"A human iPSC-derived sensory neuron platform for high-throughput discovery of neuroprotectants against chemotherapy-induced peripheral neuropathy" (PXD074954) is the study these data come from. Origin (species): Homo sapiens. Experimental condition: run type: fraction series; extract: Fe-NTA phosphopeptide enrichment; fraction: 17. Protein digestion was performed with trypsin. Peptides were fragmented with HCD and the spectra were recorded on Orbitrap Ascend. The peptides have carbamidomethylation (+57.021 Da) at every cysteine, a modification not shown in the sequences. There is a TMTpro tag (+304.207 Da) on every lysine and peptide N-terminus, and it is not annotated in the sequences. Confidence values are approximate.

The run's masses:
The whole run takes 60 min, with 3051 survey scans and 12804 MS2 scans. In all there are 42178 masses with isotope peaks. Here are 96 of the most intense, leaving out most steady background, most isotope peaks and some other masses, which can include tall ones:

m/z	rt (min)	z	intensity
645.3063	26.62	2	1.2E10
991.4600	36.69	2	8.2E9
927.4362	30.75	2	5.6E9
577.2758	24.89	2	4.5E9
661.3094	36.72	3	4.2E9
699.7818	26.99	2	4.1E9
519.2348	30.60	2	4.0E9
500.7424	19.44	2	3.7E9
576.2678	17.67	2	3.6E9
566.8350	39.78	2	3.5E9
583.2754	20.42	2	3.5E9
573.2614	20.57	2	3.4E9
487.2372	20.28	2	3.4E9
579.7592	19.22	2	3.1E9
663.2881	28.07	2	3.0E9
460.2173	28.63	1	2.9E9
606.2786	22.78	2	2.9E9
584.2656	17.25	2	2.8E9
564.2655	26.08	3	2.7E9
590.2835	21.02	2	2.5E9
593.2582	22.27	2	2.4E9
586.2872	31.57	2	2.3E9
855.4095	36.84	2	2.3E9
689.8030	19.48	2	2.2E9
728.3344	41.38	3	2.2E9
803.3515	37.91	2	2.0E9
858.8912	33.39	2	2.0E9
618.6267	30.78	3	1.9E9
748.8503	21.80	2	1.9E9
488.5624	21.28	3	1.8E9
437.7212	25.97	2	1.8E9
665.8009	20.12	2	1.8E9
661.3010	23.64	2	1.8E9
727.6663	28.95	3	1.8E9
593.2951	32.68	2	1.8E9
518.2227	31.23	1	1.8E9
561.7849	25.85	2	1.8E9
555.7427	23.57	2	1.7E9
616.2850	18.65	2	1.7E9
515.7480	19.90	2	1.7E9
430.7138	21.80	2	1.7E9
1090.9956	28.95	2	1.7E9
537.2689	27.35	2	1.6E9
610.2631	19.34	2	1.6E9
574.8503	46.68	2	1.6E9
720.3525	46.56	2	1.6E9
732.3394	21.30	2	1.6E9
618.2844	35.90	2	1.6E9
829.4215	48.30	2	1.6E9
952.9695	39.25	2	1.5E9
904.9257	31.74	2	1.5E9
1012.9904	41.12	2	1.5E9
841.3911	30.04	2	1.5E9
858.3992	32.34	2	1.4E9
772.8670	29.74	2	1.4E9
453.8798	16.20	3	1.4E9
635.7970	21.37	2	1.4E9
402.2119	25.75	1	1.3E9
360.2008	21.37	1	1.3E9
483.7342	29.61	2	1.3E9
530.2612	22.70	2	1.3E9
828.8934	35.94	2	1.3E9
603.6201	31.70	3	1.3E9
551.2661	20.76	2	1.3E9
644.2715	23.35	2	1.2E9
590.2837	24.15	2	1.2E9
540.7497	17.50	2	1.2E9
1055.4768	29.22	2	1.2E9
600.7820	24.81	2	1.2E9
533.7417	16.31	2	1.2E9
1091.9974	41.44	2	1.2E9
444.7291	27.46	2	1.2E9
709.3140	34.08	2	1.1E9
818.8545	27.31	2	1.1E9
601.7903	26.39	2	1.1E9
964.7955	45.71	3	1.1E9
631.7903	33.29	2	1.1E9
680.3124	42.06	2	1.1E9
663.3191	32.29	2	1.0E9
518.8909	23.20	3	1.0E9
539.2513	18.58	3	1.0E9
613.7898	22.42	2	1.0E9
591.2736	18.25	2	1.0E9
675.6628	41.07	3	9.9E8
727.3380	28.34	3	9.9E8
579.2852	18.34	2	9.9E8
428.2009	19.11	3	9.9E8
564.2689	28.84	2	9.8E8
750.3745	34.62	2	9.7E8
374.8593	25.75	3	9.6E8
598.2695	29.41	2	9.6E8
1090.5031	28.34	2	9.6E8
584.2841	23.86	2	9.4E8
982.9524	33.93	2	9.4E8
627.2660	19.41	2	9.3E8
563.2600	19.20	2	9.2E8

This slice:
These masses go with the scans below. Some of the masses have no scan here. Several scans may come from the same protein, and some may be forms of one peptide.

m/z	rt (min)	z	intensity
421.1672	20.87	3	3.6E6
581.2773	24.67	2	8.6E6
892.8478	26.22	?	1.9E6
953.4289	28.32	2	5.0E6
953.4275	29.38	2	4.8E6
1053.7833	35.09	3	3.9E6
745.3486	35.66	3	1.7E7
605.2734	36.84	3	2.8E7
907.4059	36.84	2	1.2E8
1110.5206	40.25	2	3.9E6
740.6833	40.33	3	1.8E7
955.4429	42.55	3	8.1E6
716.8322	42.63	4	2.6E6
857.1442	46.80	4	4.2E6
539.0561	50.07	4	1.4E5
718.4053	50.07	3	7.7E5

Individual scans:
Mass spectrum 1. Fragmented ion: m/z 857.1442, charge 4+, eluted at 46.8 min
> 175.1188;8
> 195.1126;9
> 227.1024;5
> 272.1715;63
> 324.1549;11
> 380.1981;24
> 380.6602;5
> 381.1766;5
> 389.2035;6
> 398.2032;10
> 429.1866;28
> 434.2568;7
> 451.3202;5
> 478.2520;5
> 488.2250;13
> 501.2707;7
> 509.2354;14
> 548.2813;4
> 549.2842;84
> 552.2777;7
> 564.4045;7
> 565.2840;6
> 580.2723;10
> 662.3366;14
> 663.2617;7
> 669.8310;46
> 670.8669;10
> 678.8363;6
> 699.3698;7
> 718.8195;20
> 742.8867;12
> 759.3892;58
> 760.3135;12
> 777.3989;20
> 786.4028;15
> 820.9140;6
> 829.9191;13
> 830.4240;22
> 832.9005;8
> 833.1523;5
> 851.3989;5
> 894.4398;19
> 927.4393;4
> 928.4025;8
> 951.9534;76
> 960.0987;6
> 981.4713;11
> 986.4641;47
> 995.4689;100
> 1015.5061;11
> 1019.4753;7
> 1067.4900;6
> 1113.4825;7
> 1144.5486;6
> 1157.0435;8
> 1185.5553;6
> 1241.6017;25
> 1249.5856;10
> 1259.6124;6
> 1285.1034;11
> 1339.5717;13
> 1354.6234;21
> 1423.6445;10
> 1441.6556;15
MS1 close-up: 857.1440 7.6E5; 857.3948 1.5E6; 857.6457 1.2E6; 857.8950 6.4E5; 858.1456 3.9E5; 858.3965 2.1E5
Fragment ions: 175.1188 = y1 +R, 272.1715 = y2 +P, 663.2617 = y5 +SHS[+79.9663], 760.3135 = y6 +P, 380.6602 = y6^2, 429.1866 = y7^2 +P, 928.4025 = y8 +A, 1113.4825 = y10 +GQ, 1339.5717 = y12 +PE, 718.8195 = y13^2 +P, 434.2568 = b1 +E, 549.2842 = b2 +D, 501.2707 = b6^2, 699.3698 = b10^2, 742.8867 = b11^2 +S, 786.4028 = b12^2 +S, 829.9191 = b13^2 +S, 894.4398 = b14^2 +E, 951.9534 = b15^2 +D, 995.4689 = b16^2 +S, 1157.0435 = b19^2 +PPE, 1185.5553 = b20^2 +G, 1249.5856 = b21^2 +Q, 1285.1034 = b22^2 +A, 478.2520 = y4-H3PO4, 565.2840 = y5-H3PO4, 662.3366 = y6-H3PO4, 759.3892 = y7-H3PO4, 380.1981 = y7-H3PO4^2, 830.4240 = y8-H3PO4, 1015.5061 = y10-H3PO4, 1144.5486 = y11-H3PO4, 1241.6017 = y12-H3PO4, 669.8310 = y13-H3PO4^2, 777.3989 = b12-H2O^2, 820.9140 = b13-H2O^2, 986.4641 = b16-H2O^2, 195.1126 = int PP, 227.1024 = int PE, 324.1549 = int PPE, 381.1766 = int PPEG, 509.2354 = int PPEGQ, 580.2723 = int PPEGQA
Best hit: EDPQARPLEGSSSEDSPPEGQAPPSHS[+79.9663]PR (firm, 98%)
Protein: General transcription factor 3C polypeptide 1 (GTF3C1, Q12789)

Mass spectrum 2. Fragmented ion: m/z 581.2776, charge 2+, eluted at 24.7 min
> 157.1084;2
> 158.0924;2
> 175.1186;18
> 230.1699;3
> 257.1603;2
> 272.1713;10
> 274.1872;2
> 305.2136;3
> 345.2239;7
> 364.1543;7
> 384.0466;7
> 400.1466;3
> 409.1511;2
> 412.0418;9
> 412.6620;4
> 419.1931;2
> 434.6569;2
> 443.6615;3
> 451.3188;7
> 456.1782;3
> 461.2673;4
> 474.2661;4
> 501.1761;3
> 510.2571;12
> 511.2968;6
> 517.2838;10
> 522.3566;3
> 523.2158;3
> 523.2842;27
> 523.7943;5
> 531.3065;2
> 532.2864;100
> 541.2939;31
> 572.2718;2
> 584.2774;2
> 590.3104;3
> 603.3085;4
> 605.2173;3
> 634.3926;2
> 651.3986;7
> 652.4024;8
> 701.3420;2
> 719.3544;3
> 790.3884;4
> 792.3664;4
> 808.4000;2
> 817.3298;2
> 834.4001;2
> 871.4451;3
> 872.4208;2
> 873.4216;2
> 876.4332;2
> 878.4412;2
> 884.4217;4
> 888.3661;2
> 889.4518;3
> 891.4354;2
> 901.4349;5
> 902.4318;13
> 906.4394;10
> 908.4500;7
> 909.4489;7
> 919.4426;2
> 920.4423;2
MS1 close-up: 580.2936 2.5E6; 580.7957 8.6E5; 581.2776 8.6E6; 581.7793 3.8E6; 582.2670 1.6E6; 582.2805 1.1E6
Fragment ions: 175.1186 = y1 +R, 274.1872 = y2 +V, 345.2239 = y3 +A, 474.2661 = y4 +E, 603.3085 = y5 +E, 817.3298 = b4, 888.3661 = b5 +A, 157.1084 = y1-H2O, 158.0924 = y1-NH3, 257.1603 = y2-NH3, 461.2673 = b2-H3PO4, 590.3104 = b3-H3PO4, 719.3544 = b4-H3PO4, 790.3884 = b5-H3PO4, 889.4518 = b6-H3PO4, 532.2864 = prec-H3PO4^2, 572.2718 = prec-H2O^2, 305.2136 = intact tag
Best hit: SS[+79.9663]EEAVR (tentative, 50%); S[+79.9663]SEEAVR (tentative, 45%)
Protein: Tubulin polymerization-promoting protein (TPPP, O94811)

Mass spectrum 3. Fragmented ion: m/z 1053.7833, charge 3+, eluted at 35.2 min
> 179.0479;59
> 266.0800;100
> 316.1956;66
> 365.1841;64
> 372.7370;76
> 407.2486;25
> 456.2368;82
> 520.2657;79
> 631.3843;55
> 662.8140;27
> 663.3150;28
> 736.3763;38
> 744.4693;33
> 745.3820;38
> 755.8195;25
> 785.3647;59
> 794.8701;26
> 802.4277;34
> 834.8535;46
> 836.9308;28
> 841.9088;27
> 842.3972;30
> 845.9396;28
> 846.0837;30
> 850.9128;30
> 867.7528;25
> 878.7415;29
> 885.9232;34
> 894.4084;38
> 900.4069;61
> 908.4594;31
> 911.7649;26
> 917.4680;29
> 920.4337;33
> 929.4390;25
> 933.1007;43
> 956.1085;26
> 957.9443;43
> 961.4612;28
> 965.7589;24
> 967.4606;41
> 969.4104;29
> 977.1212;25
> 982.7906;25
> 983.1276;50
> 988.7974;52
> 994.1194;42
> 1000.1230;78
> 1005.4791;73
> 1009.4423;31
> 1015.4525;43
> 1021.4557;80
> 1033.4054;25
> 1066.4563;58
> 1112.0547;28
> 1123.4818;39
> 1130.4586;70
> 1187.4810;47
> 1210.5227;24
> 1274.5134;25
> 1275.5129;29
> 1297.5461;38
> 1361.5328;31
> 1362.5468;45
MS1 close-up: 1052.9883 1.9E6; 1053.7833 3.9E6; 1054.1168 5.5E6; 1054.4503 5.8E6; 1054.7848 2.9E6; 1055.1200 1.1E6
Fragment ions: 179.0479 = y1 +C, 266.0800 = y2 +S, 1033.4054 = y9, 1130.4586 = y10 +P, 1187.4810 = y11 +G, 1274.5134 = y12 +S, 1361.5328 = y13 +S, 365.1841 = b3^2 +SRT[+79.9663], 1009.4423 = b5 +LS[+79.9663], 969.4104 = y9-CH4SO, 1066.4563 = y10-CH4SO, 1123.4818 = y11-CH4SO, 1297.5461 = y13-CH4SO, 631.3843 = b3-H3PO4, 316.1956 = b3-H3PO4^2, 744.4693 = b4-H3PO4, 372.7370 = b4-H3PO4^2, 456.2368 = b5-H3PO4^2, 520.2657 = b6-H3PO4^2, 850.9128 = b13-H3PO4^2, 1275.5129 = y12 iso1, 1362.5468 = y13 iso1
Best hit: SRT[+79.9663]LS[+79.9663]QSSESGTLSSGPPGHTM[+15.9949]EVSC (tentative, 45%); S[+79.9663]RTLS[+79.9663]QSSESGTLSSGPPGHTM[+15.9949]EVSC (tentative, 45%)
Protein: Protein NDRG2 (NDRG2, Q9UN36)

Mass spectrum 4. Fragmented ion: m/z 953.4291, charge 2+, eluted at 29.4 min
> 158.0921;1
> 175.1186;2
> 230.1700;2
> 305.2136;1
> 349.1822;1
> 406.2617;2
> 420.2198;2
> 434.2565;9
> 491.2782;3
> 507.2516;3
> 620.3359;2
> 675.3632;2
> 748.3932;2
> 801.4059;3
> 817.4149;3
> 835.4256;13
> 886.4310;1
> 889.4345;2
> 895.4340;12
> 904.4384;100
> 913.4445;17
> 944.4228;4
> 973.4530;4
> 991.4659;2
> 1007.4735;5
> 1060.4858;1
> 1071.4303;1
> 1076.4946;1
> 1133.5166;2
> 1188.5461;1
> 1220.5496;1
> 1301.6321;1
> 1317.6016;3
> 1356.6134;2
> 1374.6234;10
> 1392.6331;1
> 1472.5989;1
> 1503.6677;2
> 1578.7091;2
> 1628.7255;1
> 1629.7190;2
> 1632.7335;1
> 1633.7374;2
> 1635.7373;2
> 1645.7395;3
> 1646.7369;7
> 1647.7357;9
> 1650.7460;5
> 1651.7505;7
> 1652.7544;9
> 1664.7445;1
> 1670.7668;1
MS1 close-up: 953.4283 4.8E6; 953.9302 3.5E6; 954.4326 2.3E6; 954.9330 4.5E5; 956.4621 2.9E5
Fragment ions: 175.1186 = y1 +R, 349.1822 = y3 +SS, 420.2198 = y4 +A, 507.2516 = y5 +S, 620.3359 = y6 +L, 748.3932 = y7 +Q, 835.4256 = y8 +S, 1007.4735 = y10 +GD, 1472.5989 = y15, 434.2565 = b1 +E, 491.2782 = b2 +G, 675.3632 = b4 +PS, 1071.4303 = b8, 158.0921 = y1-NH3, 817.4149 = y8-H2O, 1076.4946 = y11-H3PO4, 1133.5166 = y12-H3PO4, 1220.5496 = y13-H3PO4, 1317.6016 = y14-H3PO4, 1374.6234 = y15-H3PO4, 801.4059 = b6-H3PO4, 973.4530 = b8-H3PO4, 1060.4858 = b9-H3PO4, 1188.5461 = b10-H3PO4, 1301.6321 = b11-H3PO4, 406.2617 = a1, 904.4384 = prec-H3PO4^2, 944.4228 = prec-H2O^2, 305.2136 = intact tag
Best hit: EGPSGS[+79.9663]GDSQLSASSR (firm, 98%)
Protein: General transcription factor 3C polypeptide 1 (GTF3C1, Q12789)

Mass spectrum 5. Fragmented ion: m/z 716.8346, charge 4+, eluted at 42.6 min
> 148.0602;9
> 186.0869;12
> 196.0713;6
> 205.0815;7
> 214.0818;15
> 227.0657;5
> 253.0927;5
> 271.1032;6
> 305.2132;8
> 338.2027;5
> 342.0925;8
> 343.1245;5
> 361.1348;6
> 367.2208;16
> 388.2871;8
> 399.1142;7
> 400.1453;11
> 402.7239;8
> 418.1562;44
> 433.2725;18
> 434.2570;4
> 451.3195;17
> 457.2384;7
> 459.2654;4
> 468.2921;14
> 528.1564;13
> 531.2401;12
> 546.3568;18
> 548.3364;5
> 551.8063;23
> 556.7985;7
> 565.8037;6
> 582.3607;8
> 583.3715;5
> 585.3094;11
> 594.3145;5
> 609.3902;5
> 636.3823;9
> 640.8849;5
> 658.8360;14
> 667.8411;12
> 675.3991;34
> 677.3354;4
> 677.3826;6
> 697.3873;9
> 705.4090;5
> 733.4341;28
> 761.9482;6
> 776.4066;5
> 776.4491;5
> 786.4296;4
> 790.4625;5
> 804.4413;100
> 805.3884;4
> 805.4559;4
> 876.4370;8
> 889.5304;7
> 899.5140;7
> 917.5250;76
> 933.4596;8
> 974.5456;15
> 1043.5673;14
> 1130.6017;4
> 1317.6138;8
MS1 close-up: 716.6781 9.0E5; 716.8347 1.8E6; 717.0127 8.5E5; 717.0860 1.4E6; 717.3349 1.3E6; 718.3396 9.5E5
Fragment ions: 451.3195 = y1 +K, 582.3607 = y2 +M, 697.3873 = y3 +D, 434.2570 = b1 +E, 677.3354 = b3 +EN, 876.4370 = b5 +QA, 933.4596 = b6 +G, 305.2132 = intact tag
Best hit: EENQAGPEATTS[+79.9663]DPQDLDMK (tentative, 50%); EENQAGPEAT[+79.9663]TSDPQDLDMK (speculative, 20%); EENQAGPEATT[+79.9663]SDPQDLDMK (speculative, 20%)
Protein: Paralemmin-1 (PALM, O75781)

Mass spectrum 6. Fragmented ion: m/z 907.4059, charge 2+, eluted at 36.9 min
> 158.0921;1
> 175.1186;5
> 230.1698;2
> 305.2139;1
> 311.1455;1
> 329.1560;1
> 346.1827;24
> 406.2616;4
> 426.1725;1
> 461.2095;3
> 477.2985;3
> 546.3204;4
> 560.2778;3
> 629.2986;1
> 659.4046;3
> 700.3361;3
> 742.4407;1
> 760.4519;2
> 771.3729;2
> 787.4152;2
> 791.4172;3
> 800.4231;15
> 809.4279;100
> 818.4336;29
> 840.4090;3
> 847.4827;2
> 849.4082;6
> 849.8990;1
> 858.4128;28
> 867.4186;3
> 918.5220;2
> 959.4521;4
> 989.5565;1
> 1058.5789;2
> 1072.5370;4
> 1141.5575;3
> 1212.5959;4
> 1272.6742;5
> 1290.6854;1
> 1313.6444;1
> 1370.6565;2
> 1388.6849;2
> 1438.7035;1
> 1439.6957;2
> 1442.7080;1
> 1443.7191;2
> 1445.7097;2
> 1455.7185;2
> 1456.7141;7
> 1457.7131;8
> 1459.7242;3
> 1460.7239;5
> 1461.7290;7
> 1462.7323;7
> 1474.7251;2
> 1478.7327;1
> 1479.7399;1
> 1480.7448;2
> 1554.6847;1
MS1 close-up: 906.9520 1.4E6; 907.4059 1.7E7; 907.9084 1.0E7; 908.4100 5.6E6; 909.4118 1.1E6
Fragment ions: 175.1186 = y1 +R, 346.1827 = y3 +GN, 461.2095 = y4 +D, 560.2778 = y5 +V, 406.2616 = b1 +T, 477.2985 = b2 +A, 158.0921 = y1-NH3, 329.1560 = y3-NH3, 629.2986 = y6-H3PO4, 700.3361 = y7-H3PO4, 771.3729 = y8-H3PO4, 426.1725 = y8-H2O^2, 959.4521 = y10-H3PO4, 1072.5370 = y11-H3PO4, 546.3204 = b3-H3PO4, 659.4046 = b4-H3PO4, 760.4519 = b5-H3PO4, 847.4827 = b6-H3PO4, 918.5220 = b7-H3PO4, 989.5565 = b8-H3PO4, 1370.6565 = b11-H3PO4, 305.2139 = intact tag
Best hit: TAS[+79.9663]LTSAAS[+79.9663]VDGNR (firm, 99%)
Protein: Protein NDRG2 (NDRG2, Q9UN36)

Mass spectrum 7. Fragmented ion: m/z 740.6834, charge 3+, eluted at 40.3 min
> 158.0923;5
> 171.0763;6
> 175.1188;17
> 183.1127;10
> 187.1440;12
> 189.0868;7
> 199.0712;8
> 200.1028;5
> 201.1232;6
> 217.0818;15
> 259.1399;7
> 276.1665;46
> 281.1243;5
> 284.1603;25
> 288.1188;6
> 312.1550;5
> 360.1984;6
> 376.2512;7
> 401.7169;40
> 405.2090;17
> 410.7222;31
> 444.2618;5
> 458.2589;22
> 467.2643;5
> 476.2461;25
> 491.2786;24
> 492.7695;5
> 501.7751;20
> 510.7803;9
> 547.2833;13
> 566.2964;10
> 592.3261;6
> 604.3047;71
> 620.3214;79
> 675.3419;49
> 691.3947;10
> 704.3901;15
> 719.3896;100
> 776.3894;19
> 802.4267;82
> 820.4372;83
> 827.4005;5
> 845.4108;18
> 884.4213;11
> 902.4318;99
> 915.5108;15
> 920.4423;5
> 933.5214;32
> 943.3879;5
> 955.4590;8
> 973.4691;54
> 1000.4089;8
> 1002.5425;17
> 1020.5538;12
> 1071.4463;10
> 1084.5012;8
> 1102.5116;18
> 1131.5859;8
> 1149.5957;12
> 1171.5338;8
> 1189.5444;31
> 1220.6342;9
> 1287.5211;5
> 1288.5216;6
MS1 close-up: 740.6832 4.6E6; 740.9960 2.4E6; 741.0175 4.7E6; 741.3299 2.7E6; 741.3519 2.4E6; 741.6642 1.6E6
Fragment ions: 175.1188 = y1 +R, 276.1665 = y2 +T, 405.2090 = y3 +E, 476.2461 = y4 +A, 547.2833 = y5 +A, 604.3047 = y6 +G, 675.3419 = y7 +A, 776.3894 = y8 +T, 943.3879 = y9 +S[+79.9663], 1000.4089 = y10 +G, 1071.4463 = y11 +A, 1287.5211 = y13 +SE, 376.2512 = b1 +A, 491.2786 = b2 +D, 620.3214 = b3 +E, 719.3896 = b4 +V, 820.4372 = b5 +T, 933.5214 = b6 +L, 1020.5538 = b7 +S, 1149.5957 = b8 +E, 1220.6342 = b9 +A, 158.0923 = y1-NH3, 259.1399 = y2-NH3, 845.4108 = y9-H3PO4, 902.4318 = y10-H3PO4, 973.4691 = y11-H3PO4, 1102.5116 = y12-H3PO4, 1189.5444 = y13-H3PO4, 802.4267 = b5-H2O, 915.5108 = b6-H2O, 1002.5425 = b7-H2O, 1131.5859 = b8-H2O, 592.3261 = a3, 691.3947 = a4, 183.1127 = int VT-H2O, 189.0868 = int SE-CO, 199.0712 = int SE-H2O, 200.1028 = int AGA, 201.1232 = int VT, 217.0818 = int SE, 288.1188 = int SEA, 1288.5216 = y13 iso1
Best hit: ADEVTLSEAGS[+79.9663]TAGAAETR (firm, 98%)
Protein: Paralemmin-1 (PALM, O75781)

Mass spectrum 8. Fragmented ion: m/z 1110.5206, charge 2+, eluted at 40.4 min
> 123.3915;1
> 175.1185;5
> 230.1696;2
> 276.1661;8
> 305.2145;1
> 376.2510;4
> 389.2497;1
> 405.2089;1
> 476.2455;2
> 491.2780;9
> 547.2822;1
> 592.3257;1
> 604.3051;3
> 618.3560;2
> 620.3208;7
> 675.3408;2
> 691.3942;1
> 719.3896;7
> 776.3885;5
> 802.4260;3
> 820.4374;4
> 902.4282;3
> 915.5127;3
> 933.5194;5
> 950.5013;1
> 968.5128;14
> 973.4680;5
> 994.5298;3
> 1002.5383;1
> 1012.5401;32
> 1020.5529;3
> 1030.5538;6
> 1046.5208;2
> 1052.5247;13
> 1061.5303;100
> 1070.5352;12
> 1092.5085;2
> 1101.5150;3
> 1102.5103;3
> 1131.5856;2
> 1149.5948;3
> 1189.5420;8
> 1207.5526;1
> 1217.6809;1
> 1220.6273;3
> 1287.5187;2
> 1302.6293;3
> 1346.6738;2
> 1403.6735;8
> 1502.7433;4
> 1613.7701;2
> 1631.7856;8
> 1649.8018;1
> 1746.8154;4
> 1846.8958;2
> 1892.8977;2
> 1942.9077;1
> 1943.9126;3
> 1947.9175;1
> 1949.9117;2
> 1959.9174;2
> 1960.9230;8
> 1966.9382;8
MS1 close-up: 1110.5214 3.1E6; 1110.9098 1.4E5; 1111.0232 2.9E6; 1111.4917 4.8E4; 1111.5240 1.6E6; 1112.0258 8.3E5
The same neutral mass as scan 7, at another charge and at about the same time. Recurring here: scan 7's y2, y3, y4, y5, y6, y7, y8 and y13.
Fragment ions: 175.1185 = y1 +R, 276.1661 = y2 +T, 405.2089 = y3 +E, 476.2455 = y4 +A, 547.2822 = y5 +A, 604.3051 = y6 +G, 675.3408 = y7 +A, 776.3885 = y8 +T, 1287.5187 = y13, 376.2510 = b1 +A, 491.2780 = b2 +D, 620.3208 = b3 +E, 719.3896 = b4 +V, 820.4374 = b5 +T, 933.5194 = b6 +L, 1020.5529 = b7 +S, 1149.5948 = b8 +E, 1220.6273 = b9 +A, 902.4282 = y10-H3PO4, 973.4680 = y11-H3PO4, 1102.5103 = y12-H3PO4, 1189.5420 = y13-H3PO4, 1302.6293 = y14-H3PO4, 1403.6735 = y15-H3PO4, 1502.7433 = y16-H3PO4, 1631.7856 = y17-H3PO4, 1746.8154 = y18-H3PO4, 802.4260 = b5-H2O, 915.5127 = b6-H2O, 1002.5383 = b7-H2O, 1131.5856 = b8-H2O, 1346.6738 = b11-H3PO4, 1846.8958 = b17-H3PO4, 592.3257 = a3, 691.3942 = a4, 1061.5303 = prec-H3PO4^2, 1101.5150 = prec-H2O^2, 305.2145 = intact tag
Best hit: ADEVTLSEAGS[+79.9663]TAGAAETR (firm, 98%)
Protein: Paralemmin-1 (PALM, O75781)

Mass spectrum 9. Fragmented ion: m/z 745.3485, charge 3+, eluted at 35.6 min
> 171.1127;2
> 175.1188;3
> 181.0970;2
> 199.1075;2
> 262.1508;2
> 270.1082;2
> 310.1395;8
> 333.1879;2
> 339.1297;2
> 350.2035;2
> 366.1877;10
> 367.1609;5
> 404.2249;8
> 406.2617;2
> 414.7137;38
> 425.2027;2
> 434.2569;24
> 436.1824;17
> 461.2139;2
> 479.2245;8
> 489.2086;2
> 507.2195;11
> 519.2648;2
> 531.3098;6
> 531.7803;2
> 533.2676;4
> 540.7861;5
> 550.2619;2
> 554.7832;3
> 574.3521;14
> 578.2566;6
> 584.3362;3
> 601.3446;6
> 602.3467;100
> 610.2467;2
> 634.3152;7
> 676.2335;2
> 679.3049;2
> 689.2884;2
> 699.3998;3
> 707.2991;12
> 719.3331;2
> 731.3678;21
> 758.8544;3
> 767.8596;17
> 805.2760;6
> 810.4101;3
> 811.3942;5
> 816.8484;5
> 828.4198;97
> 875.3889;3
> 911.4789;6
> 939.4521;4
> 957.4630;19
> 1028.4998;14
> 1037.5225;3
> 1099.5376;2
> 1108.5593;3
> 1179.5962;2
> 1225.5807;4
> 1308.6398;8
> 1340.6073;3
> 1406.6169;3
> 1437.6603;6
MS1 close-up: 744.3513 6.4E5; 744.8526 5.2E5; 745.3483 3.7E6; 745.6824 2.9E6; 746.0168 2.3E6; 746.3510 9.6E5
Fragment ions: 175.1188 = y1 +R, 262.1508 = y2 +S, 333.1879 = y3 +A, 404.2249 = y4 +A, 533.2676 = y5 +E, 634.3152 = y6 +T, 731.3678 = y7 +P, 366.1877 = y7^2, 828.4198 = y8 +P, 414.7137 = y8^2, 957.4630 = y9 +E, 1028.4998 = y10 +A, 1099.5376 = y11 +A, 816.8484 = y16^2, 434.2569 = b1 +E, 531.3098 = b2 +P, 602.3467 = b3 +A, 699.3998 = b4 +P, 911.4789 = b6 +PN[+0.9840], 1406.6169 = b11, 810.4101 = y8-H2O, 811.3942 = y8-NH3, 939.4521 = y9-H2O, 1225.5807 = y13-H3PO4, 1340.6073 = y14-H3PO4, 1437.6603 = y15-H3PO4, 719.3331 = y15-H3PO4^2, 767.8596 = y16-H3PO4^2, 584.3362 = b3-H2O, 1037.5225 = b8-H3PO4, 1108.5593 = b9-H3PO4, 1179.5962 = b10-H3PO4, 1308.6398 = b11-H3PO4, 406.2617 = a1, 574.3521 = a3, 171.1127 = int PT-CO, 181.0970 = int PT-H2O, 199.1075 = int PT, 270.1082 = int PN[+0.9840]G, 310.1395 = int PPN[+0.9840], 367.1609 = int PPN[+0.9840]G, 425.2027 = int EPPT
Best hit: EPAPPN[+0.9840]GS[+79.9663]AAEPPTEAASR (good, 90%)
Protein: Paralemmin-1 (PALM, O75781)

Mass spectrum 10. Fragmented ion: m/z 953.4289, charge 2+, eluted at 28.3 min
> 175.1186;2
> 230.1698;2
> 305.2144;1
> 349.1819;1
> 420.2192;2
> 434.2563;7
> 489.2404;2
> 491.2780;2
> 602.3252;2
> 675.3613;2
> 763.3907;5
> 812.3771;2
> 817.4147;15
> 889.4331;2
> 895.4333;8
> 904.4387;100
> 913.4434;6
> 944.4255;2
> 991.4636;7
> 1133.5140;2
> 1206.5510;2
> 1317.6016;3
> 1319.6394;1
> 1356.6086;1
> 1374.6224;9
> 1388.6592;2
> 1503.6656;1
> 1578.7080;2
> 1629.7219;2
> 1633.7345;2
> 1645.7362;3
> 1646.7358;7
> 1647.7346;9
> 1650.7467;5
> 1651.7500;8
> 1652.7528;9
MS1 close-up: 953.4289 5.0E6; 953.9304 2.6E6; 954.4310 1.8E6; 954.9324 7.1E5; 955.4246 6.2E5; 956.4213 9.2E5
The same precursor as scan 4. A modification may sit on another residue here, which would move the fragments between the two sites. Recurring here: scan 4's b1, b2, b4, y1, y3 and y4.
Fragment ions: 175.1186 = y1 +R, 349.1819 = y3 +SS, 420.2192 = y4 +A, 434.2563 = b1 +E, 491.2780 = b2 +G, 675.3613 = b4 +PS, 991.4636 = b8, 1206.5510 = b10 +SQ, 1319.6394 = b11 +L, 489.2404 = y5-H3PO4, 602.3252 = y6-H3PO4, 817.4147 = y8-H3PO4, 1133.5140 = y12-H3PO4, 1317.6016 = y14-H3PO4, 1374.6224 = y15-H3PO4, 1388.6592 = b12-H3PO4, 904.4387 = prec-H3PO4^2, 944.4255 = prec-H2O^2, 305.2144 = intact tag
Best hit: EGPSGSGDSQLS[+79.9663]ASSR (firm, 99%)
Protein: General transcription factor 3C polypeptide 1 (GTF3C1, Q12789)

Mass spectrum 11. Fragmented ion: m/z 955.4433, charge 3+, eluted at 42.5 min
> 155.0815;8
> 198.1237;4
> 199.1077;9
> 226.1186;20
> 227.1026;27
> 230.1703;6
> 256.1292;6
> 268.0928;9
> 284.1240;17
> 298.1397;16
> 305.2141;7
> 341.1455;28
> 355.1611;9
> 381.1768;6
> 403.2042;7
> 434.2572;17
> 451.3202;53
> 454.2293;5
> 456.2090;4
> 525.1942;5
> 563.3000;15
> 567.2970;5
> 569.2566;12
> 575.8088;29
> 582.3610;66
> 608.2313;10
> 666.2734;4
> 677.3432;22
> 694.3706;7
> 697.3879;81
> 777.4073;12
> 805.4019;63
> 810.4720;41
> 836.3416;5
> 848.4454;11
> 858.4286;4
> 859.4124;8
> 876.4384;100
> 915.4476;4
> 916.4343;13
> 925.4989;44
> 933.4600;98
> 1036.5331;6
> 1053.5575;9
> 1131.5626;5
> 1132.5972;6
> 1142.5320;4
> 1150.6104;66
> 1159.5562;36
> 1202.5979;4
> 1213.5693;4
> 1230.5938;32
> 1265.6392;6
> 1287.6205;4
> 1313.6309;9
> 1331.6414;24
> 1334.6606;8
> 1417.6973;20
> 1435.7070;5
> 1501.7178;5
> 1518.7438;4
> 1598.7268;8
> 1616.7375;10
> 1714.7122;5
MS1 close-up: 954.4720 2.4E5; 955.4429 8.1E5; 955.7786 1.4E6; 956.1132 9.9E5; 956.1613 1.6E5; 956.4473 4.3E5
Fragment ions: 451.3202 = y1 +K, 582.3610 = y2 +M, 697.3879 = y3 +D, 810.4720 = y4 +L, 925.4989 = y5 +D, 1053.5575 = y6 +Q, 1150.6104 = y7 +P, 575.8088 = y7^2, 1265.6392 = y8 +D, 434.2572 = b1 +E, 563.3000 = b2 +E, 677.3432 = b3 +N, 805.4019 = b4 +Q, 876.4384 = b5 +A, 933.4600 = b6 +G, 1159.5562 = b8 +PE, 1230.5938 = b9 +A, 1331.6414 = b10 +T, 1714.7122 = b13 +TS[+79.9663]D, 1036.5331 = y6-NH3, 1132.5972 = y7-H2O, 567.2970 = y7-NH3^2, 1334.6606 = y9-H3PO4, 1435.7070 = y10-H3PO4, 858.4286 = b5-H2O, 859.4124 = b5-NH3, 915.4476 = b6-H2O, 916.4343 = b6-NH3, 1142.5320 = b8-NH3, 1213.5693 = b9-NH3, 1313.6309 = b10-H2O, 1501.7178 = b12-H3PO4, 1616.7375 = b13-H3PO4, 777.4073 = a4, 848.4454 = a5, 1131.5626 = a8, 1202.5979 = a9, 155.0815 = int GP, 198.1237 = int PQ-CO, 199.1077 = int PE-CO, 226.1186 = int PQ, 227.1026 = int PE, 284.1240 = int GPE, 298.1397 = int PEA, 341.1455 = int DPQ, 355.1611 = int AGPE, 454.2293 = int PQDL, 569.2566 = int PQDLD, 305.2141 = intact tag
Best hit: EENQAGPEATTS[+79.9663]DPQDLDMK (good, 90%); EENQAGPEATT[+79.9663]SDPQDLDMK (speculative, 5%)
Protein: Paralemmin-1 (PALM, O75781)

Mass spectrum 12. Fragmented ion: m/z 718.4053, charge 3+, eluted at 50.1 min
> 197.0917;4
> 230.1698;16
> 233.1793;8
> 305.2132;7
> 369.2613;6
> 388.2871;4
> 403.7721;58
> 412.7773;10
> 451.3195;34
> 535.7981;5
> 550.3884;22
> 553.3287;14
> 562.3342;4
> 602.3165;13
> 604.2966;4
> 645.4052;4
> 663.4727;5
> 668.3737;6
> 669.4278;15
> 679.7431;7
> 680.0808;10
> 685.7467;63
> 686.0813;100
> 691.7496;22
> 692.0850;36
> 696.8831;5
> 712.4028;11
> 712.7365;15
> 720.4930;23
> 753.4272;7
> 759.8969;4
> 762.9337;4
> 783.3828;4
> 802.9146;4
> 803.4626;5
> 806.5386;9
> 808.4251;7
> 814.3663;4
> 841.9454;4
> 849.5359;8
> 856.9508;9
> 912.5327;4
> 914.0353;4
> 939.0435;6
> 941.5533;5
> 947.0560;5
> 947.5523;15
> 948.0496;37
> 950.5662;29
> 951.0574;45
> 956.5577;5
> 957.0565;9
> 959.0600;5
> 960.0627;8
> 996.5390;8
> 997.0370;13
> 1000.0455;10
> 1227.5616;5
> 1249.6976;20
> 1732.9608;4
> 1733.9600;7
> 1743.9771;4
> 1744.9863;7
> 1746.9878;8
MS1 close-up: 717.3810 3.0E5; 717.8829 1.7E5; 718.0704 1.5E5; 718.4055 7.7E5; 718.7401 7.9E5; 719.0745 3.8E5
Fragment ions: 451.3195 = y1 +K, 550.3884 = y2 +V, 663.4727 = y3 +L, 720.4930 = y4 +G, 849.5359 = y5 +E, 1249.6976 = y9, 369.2613 = b1^2 +K, 602.3165 = b5^2, 806.5386 = b2-H3PO4, 403.7721 = b2-H3PO4^2, 535.7981 = b4-H2O^2, 553.3287 = b5-H3PO4^2, 668.3737 = b7-H3PO4^2, 696.8831 = b8-H3PO4^2, 753.4272 = b9-H3PO4^2, 685.7467 = prec-H3PO4^3, 712.4028 = prec-H2O^3, 712.7365 = prec-NH3^3, 305.2132 = intact tag, 686.0813 = prec-H3PO4^3 iso1
Best hit: KS[+79.9663]PSDTEGLVK (firm, 99%)
Protein: Myelin protein zero-like protein 1 (MPZL1, O95297)

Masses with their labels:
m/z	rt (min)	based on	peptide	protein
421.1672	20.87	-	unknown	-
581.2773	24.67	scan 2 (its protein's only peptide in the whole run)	SS[+79.9663]EEAVR (site uncertain)	TPPP (rests on one peptide)
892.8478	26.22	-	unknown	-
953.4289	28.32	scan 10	EGPSGSGDSQLS[+79.9663]ASSR	GTF3C1
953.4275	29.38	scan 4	EGPSGS[+79.9663]GDSQLSASSR	GTF3C1
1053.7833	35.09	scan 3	SRT[+79.9663]LS[+79.9663]QSSESGTLSSGPPGHTM[+15.9949]EVSC (site uncertain)	NDRG2
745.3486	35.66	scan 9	EPAPPN[+0.9840]GS[+79.9663]AAEPPTEAASR	PALM
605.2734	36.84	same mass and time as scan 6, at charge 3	TAS[+79.9663]LTSAAS[+79.9663]VDGNR	NDRG2
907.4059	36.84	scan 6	TAS[+79.9663]LTSAAS[+79.9663]VDGNR	NDRG2
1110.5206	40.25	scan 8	ADEVTLSEAGS[+79.9663]TAGAAETR	PALM
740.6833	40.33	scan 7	ADEVTLSEAGS[+79.9663]TAGAAETR	PALM
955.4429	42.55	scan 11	EENQAGPEATTS[+79.9663]DPQDLDMK (site uncertain)	PALM
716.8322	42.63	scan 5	EENQAGPEATTS[+79.9663]DPQDLDMK (site uncertain)	PALM
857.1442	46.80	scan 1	EDPQARPLEGSSSEDSPPEGQAPPSHS[+79.9663]PR	GTF3C1
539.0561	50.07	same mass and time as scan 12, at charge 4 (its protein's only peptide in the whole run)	KS[+79.9663]PSDTEGLVK	MPZL1 (rests on one peptide)
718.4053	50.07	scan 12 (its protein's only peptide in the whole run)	KS[+79.9663]PSDTEGLVK	MPZL1 (rests on one peptide)

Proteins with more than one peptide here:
- Scans 1, 4 and 10: 2 peptides of General transcription factor 3C polypeptide 1 (GTF3C1, Q12789). These scans cover residues 743-758 and 1830-1858 of its 2109 residues.
- Scans 3 and 6: 2 peptides of Protein NDRG2 (NDRG2, Q9UN36). These scans cover residues 330-343 and 346-371 of its 371 residues.
- Scans 5, 7, 8, 9 and 11: 3 peptides of Paralemmin-1 (PALM, O75781). These scans cover residues 239-257 and 339-377 of its 387 residues.